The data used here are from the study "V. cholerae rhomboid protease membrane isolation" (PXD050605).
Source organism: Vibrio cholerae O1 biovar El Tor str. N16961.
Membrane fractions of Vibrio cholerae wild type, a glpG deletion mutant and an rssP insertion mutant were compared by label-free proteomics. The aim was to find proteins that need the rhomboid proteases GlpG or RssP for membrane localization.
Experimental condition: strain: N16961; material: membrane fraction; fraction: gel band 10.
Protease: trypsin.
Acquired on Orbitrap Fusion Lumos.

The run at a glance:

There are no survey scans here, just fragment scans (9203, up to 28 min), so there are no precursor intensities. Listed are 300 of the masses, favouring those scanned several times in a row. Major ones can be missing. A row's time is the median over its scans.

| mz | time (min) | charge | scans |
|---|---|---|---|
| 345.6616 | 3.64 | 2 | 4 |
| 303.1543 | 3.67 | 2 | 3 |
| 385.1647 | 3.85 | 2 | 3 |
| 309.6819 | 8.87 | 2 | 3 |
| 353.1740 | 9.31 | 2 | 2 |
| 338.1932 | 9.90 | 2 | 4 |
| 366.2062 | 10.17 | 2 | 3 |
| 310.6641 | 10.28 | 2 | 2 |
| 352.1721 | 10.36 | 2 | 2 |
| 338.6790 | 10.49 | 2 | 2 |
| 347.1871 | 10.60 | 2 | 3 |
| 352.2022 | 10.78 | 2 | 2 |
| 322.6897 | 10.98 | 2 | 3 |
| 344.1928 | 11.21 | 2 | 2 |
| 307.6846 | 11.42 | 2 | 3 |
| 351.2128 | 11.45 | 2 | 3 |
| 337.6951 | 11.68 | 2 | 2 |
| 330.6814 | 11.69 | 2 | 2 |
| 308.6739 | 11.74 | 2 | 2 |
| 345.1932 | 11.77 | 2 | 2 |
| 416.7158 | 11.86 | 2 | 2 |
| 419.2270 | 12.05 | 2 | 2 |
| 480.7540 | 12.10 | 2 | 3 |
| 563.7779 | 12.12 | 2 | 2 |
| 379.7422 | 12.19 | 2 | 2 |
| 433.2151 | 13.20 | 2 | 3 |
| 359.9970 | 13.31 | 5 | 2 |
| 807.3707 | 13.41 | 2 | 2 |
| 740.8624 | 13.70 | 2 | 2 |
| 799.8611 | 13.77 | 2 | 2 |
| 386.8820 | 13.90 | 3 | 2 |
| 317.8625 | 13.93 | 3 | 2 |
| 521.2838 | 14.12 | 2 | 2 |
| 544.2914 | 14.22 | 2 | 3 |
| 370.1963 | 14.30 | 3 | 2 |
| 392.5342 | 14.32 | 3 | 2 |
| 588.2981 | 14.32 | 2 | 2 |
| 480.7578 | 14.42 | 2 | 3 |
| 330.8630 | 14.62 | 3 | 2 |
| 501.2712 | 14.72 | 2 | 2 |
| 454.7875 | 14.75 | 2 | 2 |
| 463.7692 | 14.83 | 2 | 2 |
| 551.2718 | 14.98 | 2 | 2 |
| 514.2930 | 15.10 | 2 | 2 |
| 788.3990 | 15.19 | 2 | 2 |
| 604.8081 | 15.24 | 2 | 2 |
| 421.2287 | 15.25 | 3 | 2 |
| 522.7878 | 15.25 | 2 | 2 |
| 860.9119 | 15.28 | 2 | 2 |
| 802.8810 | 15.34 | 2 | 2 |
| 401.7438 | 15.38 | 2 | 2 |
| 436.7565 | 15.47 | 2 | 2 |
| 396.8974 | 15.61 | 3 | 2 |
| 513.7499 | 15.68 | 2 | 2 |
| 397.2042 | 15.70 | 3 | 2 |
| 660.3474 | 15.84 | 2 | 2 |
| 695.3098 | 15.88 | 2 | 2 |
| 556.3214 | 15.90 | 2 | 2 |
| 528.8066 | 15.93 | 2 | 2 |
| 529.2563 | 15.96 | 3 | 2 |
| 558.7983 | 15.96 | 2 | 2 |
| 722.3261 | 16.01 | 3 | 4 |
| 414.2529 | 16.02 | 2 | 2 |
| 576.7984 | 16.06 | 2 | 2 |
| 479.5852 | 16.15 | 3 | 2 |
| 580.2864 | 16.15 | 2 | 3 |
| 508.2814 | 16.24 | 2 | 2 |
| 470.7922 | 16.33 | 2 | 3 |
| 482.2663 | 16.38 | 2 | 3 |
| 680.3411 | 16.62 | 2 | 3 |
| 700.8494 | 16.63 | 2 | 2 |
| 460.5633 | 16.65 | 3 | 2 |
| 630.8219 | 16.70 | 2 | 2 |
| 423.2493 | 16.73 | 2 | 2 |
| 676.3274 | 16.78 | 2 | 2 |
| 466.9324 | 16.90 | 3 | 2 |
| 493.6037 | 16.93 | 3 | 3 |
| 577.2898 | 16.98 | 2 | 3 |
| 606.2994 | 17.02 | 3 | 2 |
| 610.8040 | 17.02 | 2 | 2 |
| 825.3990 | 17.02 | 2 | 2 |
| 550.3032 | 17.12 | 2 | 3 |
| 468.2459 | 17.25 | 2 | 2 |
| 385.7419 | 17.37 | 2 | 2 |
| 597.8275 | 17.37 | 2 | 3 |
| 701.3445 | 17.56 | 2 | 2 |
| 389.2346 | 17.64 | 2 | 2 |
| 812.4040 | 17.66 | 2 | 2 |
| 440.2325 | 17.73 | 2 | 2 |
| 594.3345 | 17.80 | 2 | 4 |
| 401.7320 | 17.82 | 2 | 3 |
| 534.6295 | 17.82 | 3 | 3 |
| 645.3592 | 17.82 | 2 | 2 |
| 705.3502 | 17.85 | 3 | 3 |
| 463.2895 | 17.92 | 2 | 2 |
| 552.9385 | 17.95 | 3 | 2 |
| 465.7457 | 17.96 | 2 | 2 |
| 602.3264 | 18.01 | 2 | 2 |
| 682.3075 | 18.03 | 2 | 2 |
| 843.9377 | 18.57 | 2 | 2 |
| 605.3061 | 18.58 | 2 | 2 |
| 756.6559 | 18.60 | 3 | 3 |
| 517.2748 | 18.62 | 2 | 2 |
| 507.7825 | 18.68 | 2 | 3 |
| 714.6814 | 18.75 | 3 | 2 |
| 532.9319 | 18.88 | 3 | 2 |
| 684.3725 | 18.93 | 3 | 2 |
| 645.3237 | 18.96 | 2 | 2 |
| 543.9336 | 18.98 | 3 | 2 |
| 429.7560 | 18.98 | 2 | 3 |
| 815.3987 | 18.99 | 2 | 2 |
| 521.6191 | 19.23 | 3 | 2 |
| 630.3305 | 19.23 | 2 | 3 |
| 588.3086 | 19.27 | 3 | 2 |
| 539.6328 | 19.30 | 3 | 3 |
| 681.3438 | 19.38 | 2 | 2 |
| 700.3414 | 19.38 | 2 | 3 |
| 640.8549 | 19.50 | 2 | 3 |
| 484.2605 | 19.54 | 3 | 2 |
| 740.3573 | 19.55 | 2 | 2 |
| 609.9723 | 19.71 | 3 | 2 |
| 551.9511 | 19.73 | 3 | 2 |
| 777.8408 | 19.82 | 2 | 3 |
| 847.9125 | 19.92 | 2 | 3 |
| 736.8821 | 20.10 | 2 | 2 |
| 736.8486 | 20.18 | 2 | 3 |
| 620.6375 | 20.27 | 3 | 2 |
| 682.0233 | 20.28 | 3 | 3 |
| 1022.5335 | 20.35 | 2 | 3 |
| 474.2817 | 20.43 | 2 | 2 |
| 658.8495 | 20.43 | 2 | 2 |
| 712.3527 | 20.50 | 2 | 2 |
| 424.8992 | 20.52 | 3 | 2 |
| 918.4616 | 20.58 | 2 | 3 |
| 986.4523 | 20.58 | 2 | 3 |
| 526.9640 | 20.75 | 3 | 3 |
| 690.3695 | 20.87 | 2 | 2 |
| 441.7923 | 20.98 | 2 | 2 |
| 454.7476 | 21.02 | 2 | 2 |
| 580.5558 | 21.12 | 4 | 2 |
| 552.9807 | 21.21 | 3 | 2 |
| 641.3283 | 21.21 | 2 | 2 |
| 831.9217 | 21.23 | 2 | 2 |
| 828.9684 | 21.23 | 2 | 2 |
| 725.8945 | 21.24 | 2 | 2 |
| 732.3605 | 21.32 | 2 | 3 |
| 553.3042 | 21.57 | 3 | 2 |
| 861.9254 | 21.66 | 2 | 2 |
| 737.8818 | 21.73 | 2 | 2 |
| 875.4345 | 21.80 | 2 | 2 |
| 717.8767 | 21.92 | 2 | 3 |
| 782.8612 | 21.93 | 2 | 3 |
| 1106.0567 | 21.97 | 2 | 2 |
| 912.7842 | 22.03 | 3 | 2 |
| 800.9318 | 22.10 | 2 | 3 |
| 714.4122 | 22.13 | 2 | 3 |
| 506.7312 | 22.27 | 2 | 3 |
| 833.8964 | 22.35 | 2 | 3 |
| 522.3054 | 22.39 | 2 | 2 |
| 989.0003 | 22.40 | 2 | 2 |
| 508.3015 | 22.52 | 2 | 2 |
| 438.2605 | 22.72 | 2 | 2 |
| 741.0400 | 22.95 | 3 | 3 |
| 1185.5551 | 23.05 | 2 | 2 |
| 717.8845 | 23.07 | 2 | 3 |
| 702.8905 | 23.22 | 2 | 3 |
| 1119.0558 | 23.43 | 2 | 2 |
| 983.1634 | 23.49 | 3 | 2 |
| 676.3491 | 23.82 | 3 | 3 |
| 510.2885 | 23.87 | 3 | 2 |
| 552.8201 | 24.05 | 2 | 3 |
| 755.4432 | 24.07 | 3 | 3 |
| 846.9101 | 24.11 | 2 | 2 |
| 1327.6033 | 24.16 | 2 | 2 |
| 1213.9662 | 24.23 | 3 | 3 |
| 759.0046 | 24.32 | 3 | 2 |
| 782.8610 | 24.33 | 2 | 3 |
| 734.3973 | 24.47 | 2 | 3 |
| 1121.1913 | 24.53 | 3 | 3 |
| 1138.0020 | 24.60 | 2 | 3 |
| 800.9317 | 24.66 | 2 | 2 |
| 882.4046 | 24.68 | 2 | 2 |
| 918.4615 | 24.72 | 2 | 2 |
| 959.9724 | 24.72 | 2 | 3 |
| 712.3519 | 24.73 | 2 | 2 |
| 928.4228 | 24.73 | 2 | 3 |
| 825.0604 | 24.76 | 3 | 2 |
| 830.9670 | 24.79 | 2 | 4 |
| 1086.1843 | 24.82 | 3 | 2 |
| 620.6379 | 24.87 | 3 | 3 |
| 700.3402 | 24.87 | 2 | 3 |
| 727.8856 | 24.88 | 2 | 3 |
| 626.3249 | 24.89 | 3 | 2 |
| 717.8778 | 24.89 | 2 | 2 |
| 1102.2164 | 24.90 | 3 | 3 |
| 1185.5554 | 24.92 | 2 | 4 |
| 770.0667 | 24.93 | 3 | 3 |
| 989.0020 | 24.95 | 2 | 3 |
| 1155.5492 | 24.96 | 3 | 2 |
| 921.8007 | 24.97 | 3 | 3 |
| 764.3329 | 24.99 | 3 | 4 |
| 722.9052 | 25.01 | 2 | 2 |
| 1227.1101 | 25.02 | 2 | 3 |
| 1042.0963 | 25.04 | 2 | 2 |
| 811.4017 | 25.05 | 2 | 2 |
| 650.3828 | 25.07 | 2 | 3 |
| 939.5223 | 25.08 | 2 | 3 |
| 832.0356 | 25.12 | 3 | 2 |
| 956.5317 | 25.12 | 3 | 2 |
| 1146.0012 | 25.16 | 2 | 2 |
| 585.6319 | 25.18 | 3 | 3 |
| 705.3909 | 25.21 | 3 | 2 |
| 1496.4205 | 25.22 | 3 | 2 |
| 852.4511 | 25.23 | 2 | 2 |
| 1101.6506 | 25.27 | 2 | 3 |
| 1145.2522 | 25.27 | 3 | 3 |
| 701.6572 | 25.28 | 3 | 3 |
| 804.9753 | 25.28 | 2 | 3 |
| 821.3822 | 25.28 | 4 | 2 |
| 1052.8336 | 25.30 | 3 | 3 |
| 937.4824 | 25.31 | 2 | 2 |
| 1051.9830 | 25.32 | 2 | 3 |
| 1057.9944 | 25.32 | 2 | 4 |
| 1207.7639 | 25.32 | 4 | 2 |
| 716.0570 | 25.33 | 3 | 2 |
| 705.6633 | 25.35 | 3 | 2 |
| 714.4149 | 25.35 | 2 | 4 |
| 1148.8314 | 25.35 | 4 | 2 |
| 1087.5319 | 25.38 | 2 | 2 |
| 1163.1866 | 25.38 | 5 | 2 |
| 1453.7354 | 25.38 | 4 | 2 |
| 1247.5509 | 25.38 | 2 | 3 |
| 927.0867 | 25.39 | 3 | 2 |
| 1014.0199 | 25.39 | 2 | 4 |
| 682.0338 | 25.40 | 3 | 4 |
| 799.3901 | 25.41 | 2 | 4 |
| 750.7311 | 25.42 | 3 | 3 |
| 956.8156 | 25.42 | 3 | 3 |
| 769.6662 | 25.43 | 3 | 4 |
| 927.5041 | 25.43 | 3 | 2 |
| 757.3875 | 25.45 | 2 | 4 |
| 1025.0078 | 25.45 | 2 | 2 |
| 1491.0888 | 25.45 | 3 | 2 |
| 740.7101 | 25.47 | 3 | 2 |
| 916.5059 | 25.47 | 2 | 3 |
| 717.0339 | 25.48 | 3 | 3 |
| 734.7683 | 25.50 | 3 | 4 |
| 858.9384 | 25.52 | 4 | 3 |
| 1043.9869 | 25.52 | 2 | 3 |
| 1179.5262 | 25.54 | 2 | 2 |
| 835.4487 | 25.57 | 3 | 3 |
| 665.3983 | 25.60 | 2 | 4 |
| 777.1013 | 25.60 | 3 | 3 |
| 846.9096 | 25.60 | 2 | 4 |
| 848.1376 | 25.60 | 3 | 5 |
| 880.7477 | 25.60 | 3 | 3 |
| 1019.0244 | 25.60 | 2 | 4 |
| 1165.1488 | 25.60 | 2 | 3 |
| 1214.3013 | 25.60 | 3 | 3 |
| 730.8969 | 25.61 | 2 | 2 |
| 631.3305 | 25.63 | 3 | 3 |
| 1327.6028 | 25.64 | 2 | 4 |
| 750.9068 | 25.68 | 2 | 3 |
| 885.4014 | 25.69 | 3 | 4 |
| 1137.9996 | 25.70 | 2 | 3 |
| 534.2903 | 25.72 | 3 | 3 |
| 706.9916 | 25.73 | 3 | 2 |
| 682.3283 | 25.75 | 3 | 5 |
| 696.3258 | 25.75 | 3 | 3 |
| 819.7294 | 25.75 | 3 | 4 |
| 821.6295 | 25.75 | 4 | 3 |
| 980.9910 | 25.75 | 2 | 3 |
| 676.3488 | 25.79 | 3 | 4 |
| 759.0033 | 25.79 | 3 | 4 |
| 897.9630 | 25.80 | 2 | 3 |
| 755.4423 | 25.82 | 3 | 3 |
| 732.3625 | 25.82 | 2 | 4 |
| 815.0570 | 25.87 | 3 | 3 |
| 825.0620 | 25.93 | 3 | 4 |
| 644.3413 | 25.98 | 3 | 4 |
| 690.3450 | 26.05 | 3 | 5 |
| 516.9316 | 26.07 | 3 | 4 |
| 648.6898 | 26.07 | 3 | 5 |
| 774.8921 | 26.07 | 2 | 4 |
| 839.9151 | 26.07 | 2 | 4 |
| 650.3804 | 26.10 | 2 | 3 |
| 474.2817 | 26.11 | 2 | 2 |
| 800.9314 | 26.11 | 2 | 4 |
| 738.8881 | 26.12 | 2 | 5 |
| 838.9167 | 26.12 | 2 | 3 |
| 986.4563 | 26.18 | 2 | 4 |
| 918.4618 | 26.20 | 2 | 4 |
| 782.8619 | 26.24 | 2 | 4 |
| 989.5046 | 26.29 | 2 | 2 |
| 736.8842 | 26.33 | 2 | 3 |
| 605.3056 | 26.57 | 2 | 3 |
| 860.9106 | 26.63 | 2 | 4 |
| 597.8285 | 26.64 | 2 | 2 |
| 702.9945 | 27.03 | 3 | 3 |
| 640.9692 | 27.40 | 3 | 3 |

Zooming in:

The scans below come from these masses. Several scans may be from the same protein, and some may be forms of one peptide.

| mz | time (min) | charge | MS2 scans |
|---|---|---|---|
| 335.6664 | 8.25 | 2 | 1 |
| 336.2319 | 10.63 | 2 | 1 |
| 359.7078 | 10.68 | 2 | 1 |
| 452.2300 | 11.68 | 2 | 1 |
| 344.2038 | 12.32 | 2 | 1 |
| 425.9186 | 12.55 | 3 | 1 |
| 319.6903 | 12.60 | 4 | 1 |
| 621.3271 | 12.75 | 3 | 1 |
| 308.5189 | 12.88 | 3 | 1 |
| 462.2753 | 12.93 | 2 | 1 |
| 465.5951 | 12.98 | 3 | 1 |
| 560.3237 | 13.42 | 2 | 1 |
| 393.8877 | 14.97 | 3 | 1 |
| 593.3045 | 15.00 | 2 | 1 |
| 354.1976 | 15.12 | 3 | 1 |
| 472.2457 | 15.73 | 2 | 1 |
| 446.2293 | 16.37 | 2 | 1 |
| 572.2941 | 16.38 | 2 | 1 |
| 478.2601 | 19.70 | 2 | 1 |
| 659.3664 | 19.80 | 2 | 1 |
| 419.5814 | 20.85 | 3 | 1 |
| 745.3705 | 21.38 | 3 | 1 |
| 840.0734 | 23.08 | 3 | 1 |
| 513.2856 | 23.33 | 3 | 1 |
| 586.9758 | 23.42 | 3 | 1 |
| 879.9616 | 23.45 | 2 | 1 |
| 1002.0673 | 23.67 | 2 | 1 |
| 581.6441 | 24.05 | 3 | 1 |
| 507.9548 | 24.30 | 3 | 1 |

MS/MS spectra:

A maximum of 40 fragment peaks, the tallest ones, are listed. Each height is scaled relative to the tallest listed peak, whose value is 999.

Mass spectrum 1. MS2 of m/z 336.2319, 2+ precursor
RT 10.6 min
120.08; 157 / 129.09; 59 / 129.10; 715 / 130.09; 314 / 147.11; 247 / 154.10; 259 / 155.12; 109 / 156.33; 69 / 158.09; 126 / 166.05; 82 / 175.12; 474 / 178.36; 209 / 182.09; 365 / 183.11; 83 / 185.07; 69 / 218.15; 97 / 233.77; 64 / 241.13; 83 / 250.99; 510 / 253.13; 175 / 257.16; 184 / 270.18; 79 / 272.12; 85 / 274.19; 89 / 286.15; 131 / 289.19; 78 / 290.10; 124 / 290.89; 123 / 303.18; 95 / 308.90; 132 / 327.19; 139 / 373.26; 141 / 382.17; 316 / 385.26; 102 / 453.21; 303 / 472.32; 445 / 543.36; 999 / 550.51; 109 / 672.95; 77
Peptide matches: no reliable match

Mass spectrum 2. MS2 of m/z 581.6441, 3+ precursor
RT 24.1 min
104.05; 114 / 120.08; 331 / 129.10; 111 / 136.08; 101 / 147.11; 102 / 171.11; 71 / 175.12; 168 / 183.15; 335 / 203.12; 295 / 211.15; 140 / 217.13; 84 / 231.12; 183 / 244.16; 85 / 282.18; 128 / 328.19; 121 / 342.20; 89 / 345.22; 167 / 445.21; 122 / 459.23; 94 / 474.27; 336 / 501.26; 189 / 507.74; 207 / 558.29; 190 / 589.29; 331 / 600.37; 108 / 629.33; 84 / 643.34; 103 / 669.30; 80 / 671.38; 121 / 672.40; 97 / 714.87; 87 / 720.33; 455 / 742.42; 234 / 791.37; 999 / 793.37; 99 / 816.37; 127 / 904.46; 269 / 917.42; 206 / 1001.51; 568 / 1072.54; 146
Peptide matches: {"MVVDLIAPIAMDEGLR": "99%"}
Protein: Elongation factor Tu-B (tufB, Q9KUZ6) (or a close relative)
Assigned peaks:
* 104.05 = immonium M
* 171.11 = int(GL)
* 175.12 = y1
* 183.15 = int(PI-CO)
* 203.12 = a2
* 211.15 = int(PI)
* 231.12 = b2
* 282.18 = int(IAP)
* 342.20 = int(DLI)
* 345.22 = y3
* 445.21 = b4
* 474.27 = y4
* 501.26 = y9(2+)
* 558.29 = b5
* 589.29 = y5
* 671.38 = b6
* 720.33 = y6
* 742.42 = b7
* 791.37 = y7
* 904.46 = y8
* 1001.51 = y9
* 1072.54 = y10

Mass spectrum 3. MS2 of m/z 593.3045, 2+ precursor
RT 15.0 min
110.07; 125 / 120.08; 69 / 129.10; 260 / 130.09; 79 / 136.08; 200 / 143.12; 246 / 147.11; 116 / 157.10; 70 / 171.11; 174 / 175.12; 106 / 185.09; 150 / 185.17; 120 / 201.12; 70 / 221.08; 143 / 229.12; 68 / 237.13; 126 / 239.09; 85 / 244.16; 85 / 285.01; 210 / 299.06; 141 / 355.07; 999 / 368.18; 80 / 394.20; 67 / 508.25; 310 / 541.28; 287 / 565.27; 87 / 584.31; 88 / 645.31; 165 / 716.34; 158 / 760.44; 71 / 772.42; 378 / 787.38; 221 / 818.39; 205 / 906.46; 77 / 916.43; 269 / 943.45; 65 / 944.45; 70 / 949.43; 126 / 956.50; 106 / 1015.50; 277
Peptide matches: {"AVVEAAHEFGR": "99%"}
Protein: NAD(P) transhydrogenase subunit alpha (VC_A0563, Q9KM26)
Assigned peaks:
* 110.07 = immonium H
* 120.08 = immonium F
* 143.12 = a2
* 171.11 = b2
* 175.12 = y1
* 394.20 = y7(2+)
* 508.25 = y4
* 645.31 = y5
* 716.34 = y6
* 787.38 = y7
* 916.43 = y8
* 1015.50 = y9

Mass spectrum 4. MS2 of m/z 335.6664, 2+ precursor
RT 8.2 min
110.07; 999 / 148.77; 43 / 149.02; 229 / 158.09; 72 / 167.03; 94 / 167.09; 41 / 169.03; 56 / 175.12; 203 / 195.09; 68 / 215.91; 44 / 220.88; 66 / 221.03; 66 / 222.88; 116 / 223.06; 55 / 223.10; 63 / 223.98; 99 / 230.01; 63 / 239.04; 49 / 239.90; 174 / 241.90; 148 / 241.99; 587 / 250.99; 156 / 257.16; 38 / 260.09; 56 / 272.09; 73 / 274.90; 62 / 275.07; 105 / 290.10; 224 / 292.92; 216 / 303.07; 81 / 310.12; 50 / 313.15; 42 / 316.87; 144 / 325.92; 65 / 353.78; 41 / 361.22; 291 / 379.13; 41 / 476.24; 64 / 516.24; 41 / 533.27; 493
Peptide matches: no reliable match

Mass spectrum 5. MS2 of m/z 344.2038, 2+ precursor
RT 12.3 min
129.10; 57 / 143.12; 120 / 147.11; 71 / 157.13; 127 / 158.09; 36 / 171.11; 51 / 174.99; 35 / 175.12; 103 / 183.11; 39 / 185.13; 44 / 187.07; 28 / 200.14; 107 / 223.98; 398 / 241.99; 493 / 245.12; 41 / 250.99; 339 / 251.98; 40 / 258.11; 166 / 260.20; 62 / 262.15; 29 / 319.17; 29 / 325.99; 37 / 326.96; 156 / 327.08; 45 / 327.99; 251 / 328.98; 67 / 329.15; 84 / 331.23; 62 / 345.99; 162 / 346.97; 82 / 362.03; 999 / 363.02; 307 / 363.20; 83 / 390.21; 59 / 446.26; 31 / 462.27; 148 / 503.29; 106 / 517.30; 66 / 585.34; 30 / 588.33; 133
Peptide matches: {"VAADALK": "90%"}
Protein: Iron-containing alcohol dehydrogenase (VC_1147, Q9KSV9)
Assigned peaks:
* 129.10 = y1-H2O
* 143.12 = a2
* 147.11 = y1
* 171.11 = b2
* 260.20 = y2
* 331.23 = y3
* 446.26 = y4
* 517.30 = y5
* 588.33 = y6

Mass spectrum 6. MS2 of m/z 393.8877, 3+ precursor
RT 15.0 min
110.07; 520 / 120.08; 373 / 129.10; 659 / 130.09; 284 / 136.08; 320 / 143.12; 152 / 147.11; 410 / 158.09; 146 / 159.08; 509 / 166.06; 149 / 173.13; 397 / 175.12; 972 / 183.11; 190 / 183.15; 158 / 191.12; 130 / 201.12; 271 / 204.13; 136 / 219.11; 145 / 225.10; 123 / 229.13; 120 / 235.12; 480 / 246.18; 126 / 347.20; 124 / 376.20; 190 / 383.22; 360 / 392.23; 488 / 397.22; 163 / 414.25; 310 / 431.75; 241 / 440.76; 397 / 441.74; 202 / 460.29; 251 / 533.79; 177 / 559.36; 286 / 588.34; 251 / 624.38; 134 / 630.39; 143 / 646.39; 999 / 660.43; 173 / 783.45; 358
Peptide matches: {"LDAPHSVITAR": "99%"}
Protein: Iron-containing alcohol dehydrogenase (VC_1147, Q9KSV9)
Assigned peaks:
* 110.07 = immonium H
* 158.09 = y1-NH3
* 175.12 = y1
* 201.12 = a2
* 225.10 = int(HS)
* 229.13 = y2-NH3
* 235.12 = int(PH)
* 347.20 = y3
* 383.22 = y7-H2O(2+)
* 392.23 = y7(2+)
* 431.75 = y8-H2O(2+)
* 440.76 = y8(2+)
* 460.29 = y4
* 533.79 = y10(2+)
* 559.36 = y5
* 646.39 = y6
* 783.45 = y7

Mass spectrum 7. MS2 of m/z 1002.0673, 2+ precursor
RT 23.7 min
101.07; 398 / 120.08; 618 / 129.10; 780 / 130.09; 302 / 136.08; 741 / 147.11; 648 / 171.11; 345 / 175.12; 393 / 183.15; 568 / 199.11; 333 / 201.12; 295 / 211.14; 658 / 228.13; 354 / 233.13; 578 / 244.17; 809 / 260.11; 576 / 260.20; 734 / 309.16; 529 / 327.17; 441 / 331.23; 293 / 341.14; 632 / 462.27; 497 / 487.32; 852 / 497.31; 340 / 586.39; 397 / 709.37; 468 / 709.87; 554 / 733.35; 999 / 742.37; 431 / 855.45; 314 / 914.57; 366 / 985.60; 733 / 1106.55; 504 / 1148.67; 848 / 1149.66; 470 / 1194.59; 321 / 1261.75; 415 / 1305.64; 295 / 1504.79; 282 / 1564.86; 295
Peptide matches: {"LPTQSSQLYATNLVNLLK": "99%"}
Protein: NAD(P) transhydrogenase subunit alpha (VC_A0563, Q9KM26)
Assigned peaks:
* 101.07 = immonium Q
* 129.10 = y1-H2O
* 130.09 = y1-NH3
* 136.08 = immonium Y
* 147.11 = y1
* 183.15 = a2
* 211.14 = b2
* 260.20 = y2
* 309.16 = int(PTQ-H2O)
* 327.17 = int(PTQ)
* 487.32 = y4
* 586.39 = y5
* 742.37 = b7
* 855.45 = b8
* 914.57 = y8
* 985.60 = y9
* 1148.67 = y10
* 1261.75 = y11

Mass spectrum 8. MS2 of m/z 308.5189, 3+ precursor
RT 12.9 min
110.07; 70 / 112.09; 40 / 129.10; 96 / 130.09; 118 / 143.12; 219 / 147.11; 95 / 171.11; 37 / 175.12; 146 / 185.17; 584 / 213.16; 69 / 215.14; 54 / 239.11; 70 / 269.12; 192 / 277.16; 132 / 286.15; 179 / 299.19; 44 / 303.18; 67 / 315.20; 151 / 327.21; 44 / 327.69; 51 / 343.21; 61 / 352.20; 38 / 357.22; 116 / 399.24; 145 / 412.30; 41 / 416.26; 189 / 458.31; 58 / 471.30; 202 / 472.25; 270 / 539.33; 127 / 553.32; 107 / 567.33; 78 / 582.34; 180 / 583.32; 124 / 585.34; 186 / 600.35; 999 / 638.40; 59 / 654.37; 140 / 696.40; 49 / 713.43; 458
Peptide matches: {"VGITHIQR": "99%"}
Protein: Uncharacterized protein (VC_A0935, Q9KL14)
Assigned peaks:
* 110.07 = immonium H
* 112.09 = immonium R-NH3
* 129.10 = a2
* 175.12 = y1
* 277.16 = y4(2+)
* 286.15 = y2-NH3
* 303.18 = y2
* 327.69 = y5(2+)
* 352.20 = int(ITH)
* 399.24 = y3-NH3
* 416.26 = y3
* 553.32 = y4
* 654.37 = y5
Another precursor seems to contribute: IVIERPAK/3 at m/z 309.20, with y1 147.11, b2 213.16, y3 315.20, y4 471.30, y5 600.35, y6 713.43

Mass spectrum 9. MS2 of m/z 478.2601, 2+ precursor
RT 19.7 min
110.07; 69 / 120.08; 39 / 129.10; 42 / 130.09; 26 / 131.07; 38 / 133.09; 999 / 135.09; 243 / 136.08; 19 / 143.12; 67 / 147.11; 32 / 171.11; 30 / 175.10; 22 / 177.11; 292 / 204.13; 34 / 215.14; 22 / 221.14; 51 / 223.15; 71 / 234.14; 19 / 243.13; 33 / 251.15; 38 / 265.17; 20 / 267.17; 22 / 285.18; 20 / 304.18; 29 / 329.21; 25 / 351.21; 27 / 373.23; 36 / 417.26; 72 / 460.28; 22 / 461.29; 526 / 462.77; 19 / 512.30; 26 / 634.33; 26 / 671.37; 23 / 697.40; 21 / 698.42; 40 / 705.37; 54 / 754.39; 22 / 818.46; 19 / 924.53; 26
Peptide matches: {"HIAPWFGK": "90%"}
Protein: Chaperone, formate dehydrogenase-specific, putative (VC_1515, Q9KRW9)
Assigned peaks:
* 110.07 = immonium H
* 120.08 = immonium F
* 129.10 = y1-H2O
* 130.09 = y1-NH3
* 147.11 = y1
* 204.13 = y2
* 223.15 = a2
* 251.15 = b2
* 304.18 = b3-H2O
* 351.21 = y3
* 634.33 = y5
* 705.37 = y6
* 818.46 = y7

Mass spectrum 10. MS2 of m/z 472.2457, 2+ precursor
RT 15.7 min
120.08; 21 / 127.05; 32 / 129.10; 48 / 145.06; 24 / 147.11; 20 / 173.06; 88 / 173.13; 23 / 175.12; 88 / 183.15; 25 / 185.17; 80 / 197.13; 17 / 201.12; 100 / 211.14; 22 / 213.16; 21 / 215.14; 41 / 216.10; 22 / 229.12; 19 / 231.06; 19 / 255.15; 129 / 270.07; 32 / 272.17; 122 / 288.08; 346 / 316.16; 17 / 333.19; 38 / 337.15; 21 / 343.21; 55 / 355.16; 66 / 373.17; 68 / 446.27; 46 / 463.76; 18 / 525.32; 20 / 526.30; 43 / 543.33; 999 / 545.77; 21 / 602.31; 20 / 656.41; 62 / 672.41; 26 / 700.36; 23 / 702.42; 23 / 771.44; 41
Peptide matches: {"GDDIPLSAR": "99%"}
Protein: Probable cyclic di-GMP phosphodiesterase VC_1348 (VC_1348, Q9KSB1)
Assigned peaks:
* 145.06 = a2
* 173.06 = b2
* 173.13 = int(LS-CO)
* 175.12 = y1
* 183.15 = int(IP-CO)
* 201.12 = int(LS)
* 211.14 = int(IP)
* 229.12 = int(DI)
* 231.06 = int(DD)
* 270.07 = b3-H2O
* 272.17 = y5(2+)
* 288.08 = b3
* 316.16 = y3-NH3
* 333.19 = y3
* 446.27 = y4
* 525.32 = y5-H2O
* 526.30 = y5-NH3
* 543.33 = y5
* 656.41 = y6
* 771.44 = y7

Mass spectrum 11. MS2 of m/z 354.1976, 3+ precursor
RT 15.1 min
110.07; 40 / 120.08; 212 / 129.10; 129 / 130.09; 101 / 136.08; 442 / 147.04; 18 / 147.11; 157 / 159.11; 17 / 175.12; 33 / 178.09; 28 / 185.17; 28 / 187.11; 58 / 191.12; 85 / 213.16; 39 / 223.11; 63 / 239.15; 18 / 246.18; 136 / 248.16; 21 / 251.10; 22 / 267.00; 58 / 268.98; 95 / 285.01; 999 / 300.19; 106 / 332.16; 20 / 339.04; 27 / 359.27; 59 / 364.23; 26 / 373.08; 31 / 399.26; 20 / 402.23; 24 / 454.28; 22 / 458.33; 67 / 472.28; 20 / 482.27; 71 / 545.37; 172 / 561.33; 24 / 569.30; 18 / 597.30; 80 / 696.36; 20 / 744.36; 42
Peptide matches: {"AFDVRPEVK": "99%"}
Protein: NAD(P) transhydrogenase subunit alpha (VC_A0563, Q9KM26)
Assigned peaks:
* 120.08 = immonium F
* 129.10 = y1-H2O
* 130.09 = y1-NH3
* 147.11 = y1
* 191.12 = a2
* 246.18 = y2
* 364.23 = y6(2+)
* 472.28 = y4
* 482.27 = int(VRPE)

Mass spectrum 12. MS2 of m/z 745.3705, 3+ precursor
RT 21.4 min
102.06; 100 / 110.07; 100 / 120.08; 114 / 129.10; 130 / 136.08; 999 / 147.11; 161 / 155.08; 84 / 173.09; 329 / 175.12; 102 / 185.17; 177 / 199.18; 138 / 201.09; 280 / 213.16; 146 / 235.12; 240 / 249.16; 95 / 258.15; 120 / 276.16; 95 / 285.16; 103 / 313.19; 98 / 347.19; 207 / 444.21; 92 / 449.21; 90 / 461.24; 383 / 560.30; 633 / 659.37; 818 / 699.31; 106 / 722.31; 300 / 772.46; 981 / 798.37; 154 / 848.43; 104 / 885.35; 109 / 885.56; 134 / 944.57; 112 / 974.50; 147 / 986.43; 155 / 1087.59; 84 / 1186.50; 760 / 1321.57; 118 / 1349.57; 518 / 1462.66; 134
Peptide matches: {"AEYTPHVDTGDYIIVVNAEK": "99%"}
Protein: Large ribosomal subunit protein uL13 (rplM, Q9KUF1)
Assigned peaks:
* 102.06 = immonium E
* 110.07 = immonium H
* 129.10 = y1-H2O
* 136.08 = immonium Y
* 147.11 = y1
* 173.09 = a2
* 185.17 = int(IV-CO)
* 201.09 = b2
* 213.16 = int(IV)
* 235.12 = int(PH)
* 258.15 = y2-H2O
* 285.16 = int(VNA)
* 313.19 = int(VVN)
* 347.19 = y3
* 444.21 = y4-NH3
* 449.21 = int(PHVD)
* 461.24 = y4
* 560.30 = y5
* 659.37 = y6
* 699.31 = b6
* 772.46 = y7
* 1186.50 = b11
* 1321.57 = a12
* 1349.57 = b12
* 1462.66 = b13

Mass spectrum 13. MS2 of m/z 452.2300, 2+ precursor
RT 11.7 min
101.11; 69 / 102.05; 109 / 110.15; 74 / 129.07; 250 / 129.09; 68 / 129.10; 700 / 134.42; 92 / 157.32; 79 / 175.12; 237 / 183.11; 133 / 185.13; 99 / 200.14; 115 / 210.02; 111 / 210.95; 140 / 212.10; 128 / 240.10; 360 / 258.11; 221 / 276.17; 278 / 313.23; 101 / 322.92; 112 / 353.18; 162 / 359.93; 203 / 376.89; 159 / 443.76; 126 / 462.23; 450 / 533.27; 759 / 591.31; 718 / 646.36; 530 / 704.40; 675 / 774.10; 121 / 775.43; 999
Peptide matches: {"EQLAGETR": "99%"}
Protein: NAD(P) transhydrogenase subunit alpha (VC_A0563, Q9KM26)
Assigned peaks:
* 102.05 = a1
* 175.12 = y1
* 240.10 = b2-H2O
* 258.11 = b2
* 276.17 = y2
* 353.18 = b3-H2O
* 462.23 = y4
* 533.27 = y5
* 646.36 = y6

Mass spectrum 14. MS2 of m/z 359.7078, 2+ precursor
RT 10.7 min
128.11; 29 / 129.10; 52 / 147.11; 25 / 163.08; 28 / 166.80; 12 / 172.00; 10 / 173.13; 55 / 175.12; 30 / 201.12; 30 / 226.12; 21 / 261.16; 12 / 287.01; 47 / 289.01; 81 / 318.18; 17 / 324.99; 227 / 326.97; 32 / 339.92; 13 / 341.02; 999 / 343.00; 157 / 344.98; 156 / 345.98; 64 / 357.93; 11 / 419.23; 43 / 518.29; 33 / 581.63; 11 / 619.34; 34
Peptide matches: {"VTVTGNK": "90%"}
Protein: Large ribosomal subunit protein uL13 (rplM, Q9KUF1)
Assigned peaks:
* 129.10 = y1-H2O
* 147.11 = y1
* 173.13 = a2
* 201.12 = b2
* 261.16 = y2
* 318.18 = y3
* 419.23 = y4
* 518.29 = y5
* 619.34 = y6

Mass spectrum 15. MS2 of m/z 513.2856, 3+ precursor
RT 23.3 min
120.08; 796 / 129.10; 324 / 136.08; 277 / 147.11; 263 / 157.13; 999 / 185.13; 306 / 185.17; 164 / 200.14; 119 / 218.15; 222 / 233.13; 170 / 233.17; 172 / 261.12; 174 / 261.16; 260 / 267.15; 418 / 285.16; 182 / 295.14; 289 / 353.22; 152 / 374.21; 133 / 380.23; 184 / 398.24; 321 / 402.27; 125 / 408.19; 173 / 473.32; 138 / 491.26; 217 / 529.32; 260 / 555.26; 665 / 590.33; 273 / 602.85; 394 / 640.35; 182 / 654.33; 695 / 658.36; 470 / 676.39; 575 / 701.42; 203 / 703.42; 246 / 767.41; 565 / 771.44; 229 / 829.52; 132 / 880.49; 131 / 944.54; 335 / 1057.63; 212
Peptide matches: {"QVGIPYIIVFM(+15.99)NK": "99%"}
Protein: Elongation factor Tu-B (tufB, Q9KUZ6) (or a close relative)
Assigned peaks:
* 120.08 = immonium F
* 129.10 = y1-H2O
* 136.08 = immonium Y
* 147.11 = y1
* 200.14 = a2
* 233.13 = int(PY-CO)
* 261.12 = int(PY)
* 261.16 = y2
* 285.16 = b3
* 374.21 = int(IPY)
* 380.23 = b4-H2O
* 398.24 = b4
* 408.19 = y3
* 473.32 = int(IIVF)
* 491.26 = y4-CH4SO
* 555.26 = y4
* 590.33 = y5-CH4SO
* 640.35 = b6-H2O
* 654.33 = y5
* 658.36 = b6
* 703.42 = y6-CH4SO
* 767.41 = y6
* 771.44 = b7
* 880.49 = y7
Another precursor seems to contribute: ALFFIDKDLAALAK/3 at m/z 512.63, with b2 185.13, y2 218.15, y4 402.27, y7 701.42, y8 829.52, y9 944.54, y10 1057.63

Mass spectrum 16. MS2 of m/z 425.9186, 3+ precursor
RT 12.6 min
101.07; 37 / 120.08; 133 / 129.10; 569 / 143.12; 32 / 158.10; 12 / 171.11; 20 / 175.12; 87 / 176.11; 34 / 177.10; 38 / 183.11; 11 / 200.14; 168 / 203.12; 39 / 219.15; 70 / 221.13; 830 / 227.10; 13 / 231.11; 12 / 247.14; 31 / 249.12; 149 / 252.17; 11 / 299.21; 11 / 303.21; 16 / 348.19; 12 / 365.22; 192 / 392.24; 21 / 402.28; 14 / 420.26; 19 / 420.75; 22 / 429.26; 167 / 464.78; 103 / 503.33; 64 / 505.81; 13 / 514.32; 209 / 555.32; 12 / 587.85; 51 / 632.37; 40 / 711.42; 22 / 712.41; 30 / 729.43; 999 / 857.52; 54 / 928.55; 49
Peptide matches: {"TFVAKPETVKR": "99%"}
Protein: Large ribosomal subunit protein uL13 (rplM, Q9KUF1)
Assigned peaks:
* 120.08 = immonium F
* 143.12 = int(VA-CO)
* 171.11 = int(VA)
* 175.12 = y1
* 200.14 = int(AK)
* 219.15 = int(FV-CO)
* 221.13 = a2
* 227.10 = int(PE)
* 231.11 = b2-H2O
* 247.14 = int(FV)
* 249.12 = b2
* 252.17 = y4(2+)
* 299.21 = int(VAK)
* 303.21 = y2
* 348.19 = b3
* 365.22 = y6(2+)
* 392.24 = y10(3+)
* 402.28 = y3
* 420.26 = y7-H2O(2+)
* 420.75 = y7-NH3(2+)
* 429.26 = y7(2+)
* 464.78 = y8(2+)
* 503.33 = y4
* 505.81 = y9-NH3(2+)
* 514.32 = y9(2+)
* 555.32 = int(PETVK)
* 587.85 = y10(2+)
* 632.37 = y5
* 711.42 = y6-H2O
* 729.43 = y6
* 857.52 = y7
* 928.55 = y8

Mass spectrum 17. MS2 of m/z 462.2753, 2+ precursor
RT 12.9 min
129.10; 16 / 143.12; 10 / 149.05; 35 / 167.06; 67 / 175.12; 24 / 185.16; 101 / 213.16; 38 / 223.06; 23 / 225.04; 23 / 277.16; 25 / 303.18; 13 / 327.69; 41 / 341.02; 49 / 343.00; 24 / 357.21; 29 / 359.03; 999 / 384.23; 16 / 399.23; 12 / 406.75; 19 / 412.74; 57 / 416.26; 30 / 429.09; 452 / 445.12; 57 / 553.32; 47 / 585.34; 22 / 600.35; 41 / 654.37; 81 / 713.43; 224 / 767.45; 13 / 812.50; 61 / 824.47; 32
Same neutral mass as scan 8, in a different charge state and at about the same time. The peaks in common include scan 8's y1, y2, y3, y4, y4(2+), y5 and y5(2+).
Peptide matches: {"VGITHIQR": "99%"}
Protein: Uncharacterized protein (VC_A0935, Q9KL14)
Assigned peaks:
* 129.10 = a2
* 175.12 = y1
* 277.16 = y4(2+)
* 303.18 = y2
* 327.69 = y5(2+)
* 384.23 = y6(2+)
* 399.23 = y3-NH3
* 412.74 = y7(2+)
* 416.26 = y3
* 553.32 = y4
* 654.37 = y5
* 767.45 = y6
* 824.47 = y7

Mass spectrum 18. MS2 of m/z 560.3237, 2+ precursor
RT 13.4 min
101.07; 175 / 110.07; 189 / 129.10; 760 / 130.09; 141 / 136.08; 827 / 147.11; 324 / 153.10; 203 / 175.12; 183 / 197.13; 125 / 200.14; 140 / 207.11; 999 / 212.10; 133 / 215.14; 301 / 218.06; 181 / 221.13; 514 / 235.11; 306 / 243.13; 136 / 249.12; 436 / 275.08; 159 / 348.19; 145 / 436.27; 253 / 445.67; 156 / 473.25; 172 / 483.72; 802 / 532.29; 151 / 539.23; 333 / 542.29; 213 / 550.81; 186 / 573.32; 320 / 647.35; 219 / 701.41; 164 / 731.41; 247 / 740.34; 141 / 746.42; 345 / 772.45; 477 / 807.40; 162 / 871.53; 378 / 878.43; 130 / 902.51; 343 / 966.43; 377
Compared with scan 16, the neutral mass is about 156.10 Da lighter. The peaks in common include that scan's b2 and b3. Moved by the same mass, divided by the ion's charge: scan 16's y2 to 147.11 (y1 here), y6 to 573.32 (y5 here), y7 to 701.41 (y6 here), y8 to 772.45 (y7 here), y9(2+) to 436.27 (y8(2+) here).
Peptide matches: {"TFVAKPETVK": "99%"}
Protein: Large ribosomal subunit protein uL13 (rplM, Q9KUF1)
Assigned peaks:
* 129.10 = y1-H2O
* 130.09 = y1-NH3
* 147.11 = y1
* 221.13 = a2
* 249.12 = b2
* 348.19 = b3
* 436.27 = y8(2+)
* 573.32 = y5
* 701.41 = y6
* 772.45 = y7
* 871.53 = y8

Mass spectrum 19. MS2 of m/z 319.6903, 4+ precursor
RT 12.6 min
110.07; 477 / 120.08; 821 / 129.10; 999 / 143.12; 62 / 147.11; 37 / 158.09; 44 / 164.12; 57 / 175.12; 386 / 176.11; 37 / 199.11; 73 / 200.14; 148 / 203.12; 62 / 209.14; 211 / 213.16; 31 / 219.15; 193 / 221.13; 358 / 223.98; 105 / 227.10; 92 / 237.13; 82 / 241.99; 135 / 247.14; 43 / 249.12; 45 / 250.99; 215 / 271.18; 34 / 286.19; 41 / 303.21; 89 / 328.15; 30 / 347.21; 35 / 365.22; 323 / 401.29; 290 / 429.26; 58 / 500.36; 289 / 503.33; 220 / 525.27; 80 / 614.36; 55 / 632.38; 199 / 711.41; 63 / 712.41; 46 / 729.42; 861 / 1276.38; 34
Same neutral mass as scan 16, in a different charge state and at about the same time. The peaks in common include scan 16's b2, y1, y2, y4, y5, y6, y6(2+) and y7(2+).
Peptide matches: {"TFVAKPETVKR": "99%"}
Protein: Large ribosomal subunit protein uL13 (rplM, Q9KUF1)
Assigned peaks:
* 120.08 = immonium F
* 158.09 = y1-NH3
* 175.12 = y1
* 199.11 = int(PE-CO)
* 200.14 = int(AK)
* 219.15 = int(FV-CO)
* 221.13 = a2
* 227.10 = int(PE)
* 247.14 = int(FV)
* 249.12 = b2
* 286.19 = y2-NH3
* 303.21 = y2
* 328.15 = int(PET)
* 365.22 = y6(2+)
* 429.26 = y7(2+)
* 503.33 = y4
* 614.36 = y5-H2O
* 632.38 = y5
* 711.41 = y6-H2O
* 712.41 = y6-NH3
* 729.42 = y6

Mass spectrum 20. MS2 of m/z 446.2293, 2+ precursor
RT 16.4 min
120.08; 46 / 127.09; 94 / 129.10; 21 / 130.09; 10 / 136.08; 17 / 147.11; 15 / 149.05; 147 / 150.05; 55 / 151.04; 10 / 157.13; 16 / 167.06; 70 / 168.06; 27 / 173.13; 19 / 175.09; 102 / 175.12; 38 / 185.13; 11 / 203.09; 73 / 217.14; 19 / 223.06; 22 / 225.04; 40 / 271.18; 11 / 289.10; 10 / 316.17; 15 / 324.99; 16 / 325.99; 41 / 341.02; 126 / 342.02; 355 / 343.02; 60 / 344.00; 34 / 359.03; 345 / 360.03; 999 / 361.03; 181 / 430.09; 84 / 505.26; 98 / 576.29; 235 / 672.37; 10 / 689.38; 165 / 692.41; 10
Peptide matches: {"AMIAGC(+57.02)LR": "99%"}
Protein: Iron-containing alcohol dehydrogenase (VC_1147, Q9KSV9)
Assigned peaks:
* 175.09 = a2
* 175.12 = y1
* 203.09 = b2
* 271.18 = y2-NH3
* 289.10 = int(AGC(+57.02))
* 316.17 = b3
* 505.26 = y4
* 576.29 = y5
* 689.38 = y6

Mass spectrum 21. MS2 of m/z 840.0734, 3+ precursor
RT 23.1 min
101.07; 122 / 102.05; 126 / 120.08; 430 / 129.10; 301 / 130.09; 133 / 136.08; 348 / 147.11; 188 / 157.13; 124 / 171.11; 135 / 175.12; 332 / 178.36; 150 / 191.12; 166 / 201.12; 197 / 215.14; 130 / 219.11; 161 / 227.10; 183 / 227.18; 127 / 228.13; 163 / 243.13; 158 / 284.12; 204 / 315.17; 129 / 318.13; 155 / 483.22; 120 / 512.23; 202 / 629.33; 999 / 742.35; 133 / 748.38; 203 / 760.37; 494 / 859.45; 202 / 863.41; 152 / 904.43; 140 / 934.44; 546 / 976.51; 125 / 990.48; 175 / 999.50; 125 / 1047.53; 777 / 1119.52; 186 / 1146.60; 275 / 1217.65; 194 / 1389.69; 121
Peptide matches: {"TTDVTGSIELPEGVEMVMPGDNVK": "90%"}
Protein: Elongation factor Tu-B (tufB, Q9KUZ6) (or a close relative)
Assigned peaks:
* 102.05 = immonium E
* 129.10 = y1-H2O
* 130.09 = y1-NH3
* 147.11 = y1
* 284.12 = int(PEG)
* 315.17 = y6(2+)
* 318.13 = b3
* 483.22 = int(PGDNV)
* 512.23 = int(PEGVE)
* 629.33 = y6
* 742.35 = y7-H2O
* 760.37 = y7
* 859.45 = y8
* 863.41 = y16-H2O(2+)
* 904.43 = b9
* 990.48 = y9
* 999.50 = b10-H2O
* 1119.52 = y10

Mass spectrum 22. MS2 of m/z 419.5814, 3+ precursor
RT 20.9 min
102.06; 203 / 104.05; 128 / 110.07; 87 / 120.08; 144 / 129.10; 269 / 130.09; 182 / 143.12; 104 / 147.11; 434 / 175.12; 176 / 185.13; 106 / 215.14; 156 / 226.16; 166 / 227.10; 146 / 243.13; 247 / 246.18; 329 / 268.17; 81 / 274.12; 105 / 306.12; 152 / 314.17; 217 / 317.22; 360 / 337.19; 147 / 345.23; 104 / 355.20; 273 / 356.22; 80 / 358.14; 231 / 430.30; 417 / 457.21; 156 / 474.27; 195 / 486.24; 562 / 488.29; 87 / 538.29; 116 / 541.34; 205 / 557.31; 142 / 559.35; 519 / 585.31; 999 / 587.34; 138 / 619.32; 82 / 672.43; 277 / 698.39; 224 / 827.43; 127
Peptide matches: {"KPEMVLELAVK": "99%"}
Protein: Large ribosomal subunit protein uL13 (rplM, Q9KUF1)
Assigned peaks:
* 102.06 = immonium E
* 104.05 = immonium M
* 129.10 = y1-H2O
* 130.09 = y1-NH3
* 147.11 = y1
* 185.13 = int(LA)
* 215.14 = int(LE-CO)
* 226.16 = b2
* 227.10 = int(PE)
* 243.13 = int(LE)
* 246.18 = y2
* 314.17 = int(ELA)
* 317.22 = y3
* 337.19 = b3-H2O
* 355.20 = b3
* 356.22 = int(LEL)
* 358.14 = int(PEM)
* 430.30 = y4
* 457.21 = int(PEMV)
* 486.24 = b4
* 541.34 = y5-H2O
* 559.35 = y5
* 585.31 = b5
* 672.43 = y6
* 698.39 = b6
* 827.43 = b7

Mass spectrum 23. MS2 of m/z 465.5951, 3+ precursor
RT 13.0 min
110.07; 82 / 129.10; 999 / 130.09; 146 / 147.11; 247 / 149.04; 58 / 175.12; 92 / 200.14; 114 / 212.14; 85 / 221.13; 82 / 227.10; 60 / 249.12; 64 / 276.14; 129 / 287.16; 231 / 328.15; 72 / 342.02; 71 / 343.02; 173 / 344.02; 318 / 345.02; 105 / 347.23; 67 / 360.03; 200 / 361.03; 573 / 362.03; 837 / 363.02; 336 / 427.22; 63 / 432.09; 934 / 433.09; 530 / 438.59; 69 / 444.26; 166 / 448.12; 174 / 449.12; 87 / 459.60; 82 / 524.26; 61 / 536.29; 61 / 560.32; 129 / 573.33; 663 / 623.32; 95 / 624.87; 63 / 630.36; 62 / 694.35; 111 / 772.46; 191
Compared with scan 18, the neutral mass is about 275.13 Da heavier. Shared peaks include scan 18's y1, y5 and y7. Moved by the same mass: scan 18's b2 to 524.26 (b4 here), b3 to 623.32 (b5 here).
Peptide matches: {"M(+15.99)KTFVAKPETVK": "99%"}
Protein: Large ribosomal subunit protein uL13 (rplM, Q9KUF1)
Assigned peaks:
* 129.10 = y1-H2O
* 130.09 = y1-NH3
* 147.11 = y1
* 212.14 = b2-CH4SO
* 276.14 = b2
* 287.16 = y5(2+)
* 328.15 = int(PET)
* 347.23 = y3
* 427.22 = int(PETV)
* 444.26 = parent-CH4SO(3+)
* 459.60 = parent-H2O(3+)
* 524.26 = b4
* 560.32 = y10(2+)
* 573.33 = y5
* 623.32 = b5
* 630.36 = b6-CH4SO
* 694.35 = b6
* 772.46 = y7

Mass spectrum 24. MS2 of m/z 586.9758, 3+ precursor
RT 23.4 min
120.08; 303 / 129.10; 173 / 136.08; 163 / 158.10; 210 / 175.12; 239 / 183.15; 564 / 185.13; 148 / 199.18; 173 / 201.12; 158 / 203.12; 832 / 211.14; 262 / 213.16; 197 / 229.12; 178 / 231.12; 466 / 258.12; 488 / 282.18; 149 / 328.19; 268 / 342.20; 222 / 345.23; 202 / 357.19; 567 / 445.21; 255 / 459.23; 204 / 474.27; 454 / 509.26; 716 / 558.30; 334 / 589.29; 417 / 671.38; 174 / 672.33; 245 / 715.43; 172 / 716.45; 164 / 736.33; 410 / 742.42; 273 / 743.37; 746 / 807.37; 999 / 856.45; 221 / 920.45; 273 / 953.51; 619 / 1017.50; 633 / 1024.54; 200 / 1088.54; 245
Against scan 2, this peptide measures about 16.00 Da heavier. Recurring here: that scan's b4, b5, b6, b7, y1, y3, y4 and y5. Shifted by that mass, divided by the ion's charge: that scan's y6 to 736.33, y7 to 807.37, y8 to 920.45, y9 to 1017.50, y9(2+) to 509.26.
Peptide matches: {"MVVDLIAPIAM(+15.99)DEGLR": "99%"}
Protein: Elongation factor Tu-B (tufB, Q9KUZ6) (or a close relative)
Assigned peaks:
* 175.12 = y1
* 183.15 = int(PI-CO)
* 185.13 = int(IA)
* 201.12 = int(DL-CO)
* 203.12 = a2
* 211.14 = int(PI)
* 229.12 = int(DL)
* 231.12 = b2
* 282.18 = int(IAP)
* 328.19 = int(VDL)
* 342.20 = int(DLI)
* 345.23 = y3
* 445.21 = b4
* 474.27 = y4
* 509.26 = y9(2+)
* 558.30 = b5
* 589.29 = y5
* 671.38 = b6
* 672.33 = y6-CH4SO
* 736.33 = y6
* 742.42 = b7
* 743.37 = y7-CH4SO
* 807.37 = y7
* 856.45 = y8-CH4SO
* 920.45 = y8
* 953.51 = y9-CH4SO
* 1017.50 = y9
* 1024.54 = y10-CH4SO
* 1088.54 = y10

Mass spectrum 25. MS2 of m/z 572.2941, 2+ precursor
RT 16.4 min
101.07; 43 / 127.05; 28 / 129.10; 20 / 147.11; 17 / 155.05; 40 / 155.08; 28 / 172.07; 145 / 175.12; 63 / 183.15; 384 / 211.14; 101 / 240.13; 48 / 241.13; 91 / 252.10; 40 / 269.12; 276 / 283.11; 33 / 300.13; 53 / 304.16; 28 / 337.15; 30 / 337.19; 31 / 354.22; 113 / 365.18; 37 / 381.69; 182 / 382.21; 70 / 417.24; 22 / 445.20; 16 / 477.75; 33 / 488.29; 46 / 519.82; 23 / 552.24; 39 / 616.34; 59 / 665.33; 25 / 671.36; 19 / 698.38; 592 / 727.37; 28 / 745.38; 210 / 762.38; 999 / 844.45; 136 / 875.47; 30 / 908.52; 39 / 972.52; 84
Peptide matches: {"GNPIPLTM(+15.99)ER": "99%"}
Protein: Iron-containing alcohol dehydrogenase (VC_1147, Q9KSV9)
Assigned peaks:
* 155.05 = b2-NH3
* 172.07 = b2
* 175.12 = y1
* 183.15 = int(PI-CO)
* 211.14 = int(PI)
* 241.13 = a3
* 252.10 = b3-NH3
* 269.12 = b3
* 304.16 = y2
* 354.22 = a4
* 365.18 = b4-NH3
* 381.69 = y6(2+)
* 382.21 = b4
* 477.75 = y8-H2O(2+)
* 552.24 = y4
* 665.33 = y5
* 698.38 = y6-CH4SO
* 762.38 = y6
* 875.47 = y7
* 908.52 = y8-CH4SO
* 972.52 = y8

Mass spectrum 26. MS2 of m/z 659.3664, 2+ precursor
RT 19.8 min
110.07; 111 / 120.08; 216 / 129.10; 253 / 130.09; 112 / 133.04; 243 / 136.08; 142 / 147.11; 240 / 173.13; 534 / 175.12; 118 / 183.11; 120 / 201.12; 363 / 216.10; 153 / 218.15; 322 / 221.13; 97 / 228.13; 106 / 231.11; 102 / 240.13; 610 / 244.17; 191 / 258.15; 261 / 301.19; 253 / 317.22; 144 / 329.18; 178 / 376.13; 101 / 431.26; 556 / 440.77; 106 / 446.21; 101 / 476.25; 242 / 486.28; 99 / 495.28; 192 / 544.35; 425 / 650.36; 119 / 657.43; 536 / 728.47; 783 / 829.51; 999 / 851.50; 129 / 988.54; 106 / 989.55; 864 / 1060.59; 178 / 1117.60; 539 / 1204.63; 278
Peptide matches: {"LSGAC(+57.02)TALINVAK": "99%"}
Protein: Probable cyclic di-GMP phosphodiesterase VC_1348 (VC_1348, Q9KSB1)
Assigned peaks:
* 129.10 = y1-H2O
* 130.09 = y1-NH3
* 133.04 = immonium C(cam)
* 147.11 = y1
* 173.13 = a2
* 183.11 = b2-H2O
* 201.12 = b2
* 216.10 = int(SGA)
* 218.15 = y2
* 228.13 = int(IN)
* 240.13 = b3-H2O
* 258.15 = b3
* 301.19 = a4
* 317.22 = y3
* 329.18 = b4
* 376.13 = int(SGAC(+57.02))
* 431.26 = y4
* 446.21 = int(C(+57.02)TAL)
* 486.28 = y9-H2O(2+)
* 495.28 = y9(2+)
* 544.35 = y5
* 650.36 = parent-H2O(2+)
* 657.43 = y6
* 728.47 = y7
* 829.51 = y8
* 989.55 = y9
* 1060.59 = y10
* 1117.60 = y11
* 1204.63 = y12

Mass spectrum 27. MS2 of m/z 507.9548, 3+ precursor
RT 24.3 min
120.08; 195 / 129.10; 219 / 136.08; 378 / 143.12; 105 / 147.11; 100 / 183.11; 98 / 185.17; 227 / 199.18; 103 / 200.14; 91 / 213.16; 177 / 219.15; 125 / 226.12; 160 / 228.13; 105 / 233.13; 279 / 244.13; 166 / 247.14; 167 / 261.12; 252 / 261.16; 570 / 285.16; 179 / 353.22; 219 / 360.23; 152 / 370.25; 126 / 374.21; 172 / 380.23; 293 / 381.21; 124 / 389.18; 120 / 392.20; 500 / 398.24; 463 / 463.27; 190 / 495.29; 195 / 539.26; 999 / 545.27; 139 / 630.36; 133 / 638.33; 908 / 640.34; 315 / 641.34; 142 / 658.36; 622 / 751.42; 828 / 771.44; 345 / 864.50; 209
Compared with scan 15, the neutral mass is about 15.99 Da lighter. Shared peaks include scan 15's b3, b4, b6, b7, y1 and y2. Moved by the same mass: that scan's y3 to 392.20, y4 to 539.26, y5 to 638.33, y6 to 751.42, y7 to 864.50.
Peptide matches: {"QVGIPYIIVFMNK": "99%"}
Protein: Elongation factor Tu-B (tufB, Q9KUZ6) (or a close relative)
Assigned peaks:
* 120.08 = immonium F
* 129.10 = y1-H2O
* 136.08 = immonium Y
* 147.11 = y1
* 185.17 = int(IV-CO)
* 200.14 = a2
* 213.16 = int(IV)
* 219.15 = int(VF-CO)
* 228.13 = b2
* 233.13 = int(PY-CO)
* 244.13 = y2-NH3
* 247.14 = int(VF)
* 261.12 = int(PY)
* 261.16 = y2
* 285.16 = b3
* 360.23 = int(IVF)
* 370.25 = a4
* 374.21 = int(IPY)
* 380.23 = b4-H2O
* 381.21 = b4-NH3
* 392.20 = y3
* 398.24 = b4
* 495.29 = b5
* 539.26 = y4
* 630.36 = a6
* 638.33 = y5
* 640.34 = b6-H2O
* 658.36 = b6
* 751.42 = y6
* 771.44 = b7
* 864.50 = y7

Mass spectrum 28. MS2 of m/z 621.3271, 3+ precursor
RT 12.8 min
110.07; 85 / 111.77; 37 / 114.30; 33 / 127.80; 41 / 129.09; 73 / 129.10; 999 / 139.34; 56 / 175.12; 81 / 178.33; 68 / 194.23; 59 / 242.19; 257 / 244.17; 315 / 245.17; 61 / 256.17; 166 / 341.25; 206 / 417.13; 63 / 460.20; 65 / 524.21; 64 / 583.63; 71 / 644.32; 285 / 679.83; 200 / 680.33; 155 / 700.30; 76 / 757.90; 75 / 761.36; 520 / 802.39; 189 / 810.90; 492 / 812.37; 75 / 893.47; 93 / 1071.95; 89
Peptide matches: {"LKVYAGAEHNHAAQQPK": "90%"}
Protein: Large ribosomal subunit protein uL13 (rplM, Q9KUF1)
Assigned peaks:
* 110.07 = immonium H
* 129.10 = y1-H2O
* 242.19 = b2
* 244.17 = y2
* 341.25 = b3
* 583.63 = y16(3+)
* 644.32 = y12(2+)
* 679.83 = y13(2+)
* 761.36 = y14(2+)
* 802.39 = y15-NH3(2+)
* 810.90 = y15(2+)
* 893.47 = y8

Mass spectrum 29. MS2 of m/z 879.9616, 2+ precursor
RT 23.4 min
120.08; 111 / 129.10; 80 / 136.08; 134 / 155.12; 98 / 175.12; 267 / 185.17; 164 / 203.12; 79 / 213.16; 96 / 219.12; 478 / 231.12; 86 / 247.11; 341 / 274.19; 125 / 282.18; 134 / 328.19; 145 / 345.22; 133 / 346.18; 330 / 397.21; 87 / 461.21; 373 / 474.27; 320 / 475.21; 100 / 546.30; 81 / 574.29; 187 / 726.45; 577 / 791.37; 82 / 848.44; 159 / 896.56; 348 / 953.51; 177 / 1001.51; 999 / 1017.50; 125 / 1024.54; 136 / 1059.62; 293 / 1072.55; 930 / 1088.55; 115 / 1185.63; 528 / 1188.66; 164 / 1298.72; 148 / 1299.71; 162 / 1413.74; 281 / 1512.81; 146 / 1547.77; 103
Same neutral mass as scan 24, in a different charge state and at about the same time. A modification may sit on another residue here, which would move the fragments between the two sites. Shared peaks include that scan's y1, y3 and y4.
Peptide matches: {"M(+15.99)VVDLIAPIAMDEGLR": "99%"}
Protein: Elongation factor Tu-B (tufB, Q9KUZ6) (or a close relative)
Assigned peaks:
* 175.12 = y1
* 219.12 = a2
* 247.11 = b2
* 282.18 = b3-CH4SO
* 328.19 = int(VDL)
* 345.22 = y3
* 346.18 = b3
* 397.21 = b4-CH4SO
* 461.21 = b4
* 474.27 = y4
* 546.30 = a5
* 574.29 = b5
* 791.37 = y7
* 1001.51 = y9
* 1072.55 = y10
* 1185.63 = y11
* 1298.72 = y12
* 1413.74 = y13
* 1512.81 = y14

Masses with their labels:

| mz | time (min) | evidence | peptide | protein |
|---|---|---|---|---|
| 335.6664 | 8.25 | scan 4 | unlabelled | - |
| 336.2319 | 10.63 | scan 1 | unlabelled | - |
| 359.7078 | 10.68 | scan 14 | VTVTGNK | rplM |
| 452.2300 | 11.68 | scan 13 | EQLAGETR | NAD(P) transhydrogenase subunit alpha (Q9KM26) |
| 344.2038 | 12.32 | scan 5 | VAADALK | Iron-containing alcohol dehydrogenase (Q9KSV9) |
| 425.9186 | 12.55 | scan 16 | TFVAKPETVKR | rplM |
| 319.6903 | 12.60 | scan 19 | TFVAKPETVKR | rplM |
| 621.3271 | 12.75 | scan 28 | LKVYAGAEHNHAAQQPK | rplM |
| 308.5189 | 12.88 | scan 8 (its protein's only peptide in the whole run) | VGITHIQR | Uncharacterized protein (Q9KL14) (rests on one peptide) |
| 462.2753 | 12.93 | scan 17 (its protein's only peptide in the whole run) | VGITHIQR | Uncharacterized protein (Q9KL14) (rests on one peptide) |
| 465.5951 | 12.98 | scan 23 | M(+15.99)KTFVAKPETVK | rplM |
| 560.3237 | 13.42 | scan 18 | TFVAKPETVK | rplM |
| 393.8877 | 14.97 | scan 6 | LDAPHSVITAR | Iron-containing alcohol dehydrogenase (Q9KSV9) |
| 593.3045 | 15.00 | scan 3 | AVVEAAHEFGR | NAD(P) transhydrogenase subunit alpha (Q9KM26) |
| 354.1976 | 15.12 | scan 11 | AFDVRPEVK | NAD(P) transhydrogenase subunit alpha (Q9KM26) |
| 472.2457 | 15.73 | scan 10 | GDDIPLSAR | VC_1348 |
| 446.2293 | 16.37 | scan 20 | AMIAGC(+57.02)LR | Iron-containing alcohol dehydrogenase (Q9KSV9) |
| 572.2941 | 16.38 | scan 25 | GNPIPLTM(+15.99)ER | Iron-containing alcohol dehydrogenase (Q9KSV9) |
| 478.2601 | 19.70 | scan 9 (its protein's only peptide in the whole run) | HIAPWFGK | Chaperone, formate dehydrogenase-specific, putative (Q9KRW9) (rests on one peptide) |
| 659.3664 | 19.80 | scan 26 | LSGAC(+57.02)TALINVAK | VC_1348 |
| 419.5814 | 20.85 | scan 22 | KPEMVLELAVK | rplM |
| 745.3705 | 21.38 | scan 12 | AEYTPHVDTGDYIIVVNAEK | rplM |
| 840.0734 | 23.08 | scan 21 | TTDVTGSIELPEGVEMVMPGDNVK | tufB (or a close relative) |
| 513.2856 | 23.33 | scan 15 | QVGIPYIIVFM(+15.99)NK | tufB (or a close relative) |
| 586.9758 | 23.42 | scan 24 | MVVDLIAPIAM(+15.99)DEGLR | tufB (or a close relative) |
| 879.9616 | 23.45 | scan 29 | M(+15.99)VVDLIAPIAMDEGLR | tufB (or a close relative) |
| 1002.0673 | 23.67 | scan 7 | LPTQSSQLYATNLVNLLK | NAD(P) transhydrogenase subunit alpha (Q9KM26) |
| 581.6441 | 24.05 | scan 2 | MVVDLIAPIAMDEGLR | tufB (or a close relative) |
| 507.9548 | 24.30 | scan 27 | QVGIPYIIVFMNK | tufB (or a close relative) |

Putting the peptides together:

- Scans 2, 15, 21, 24, 27 and 29: 3 peptides of Elongation factor Tu-B (tufB, Q9KUZ6). These scans cover residues 125-137 and 335-374 of its 394 residues. Each could also come from a close relative.
- Scans 3, 7, 11 and 13: 4 peptides of NAD(P) transhydrogenase subunit alpha (VC_A0563, Q9KM26). These scans cover residues 8-15, 141-151, 193-201 and 319-336 of its 512 residues.
- Scans 5, 6, 20 and 25: 4 peptides of Iron-containing alcohol dehydrogenase (VC_1147, Q9KSV9). These scans cover residues 230-237, 276-286, 358-364 and 370-379 of its 422 residues.
- Scans 10 and 26: 2 peptides of Probable cyclic di-GMP phosphodiesterase VC_1348 (VC_1348, Q9KSB1). These scans cover residues 322-334 and 355-363 of its 441 residues.
- Scans 12, 14, 16, 18, 19, 22, 23 and 28: 7 peptides of Large ribosomal subunit protein uL13 (rplM, Q9KUF1). These scans cover residues 1-13, 42-68, 96-106 and 122-138 of its 142 residues.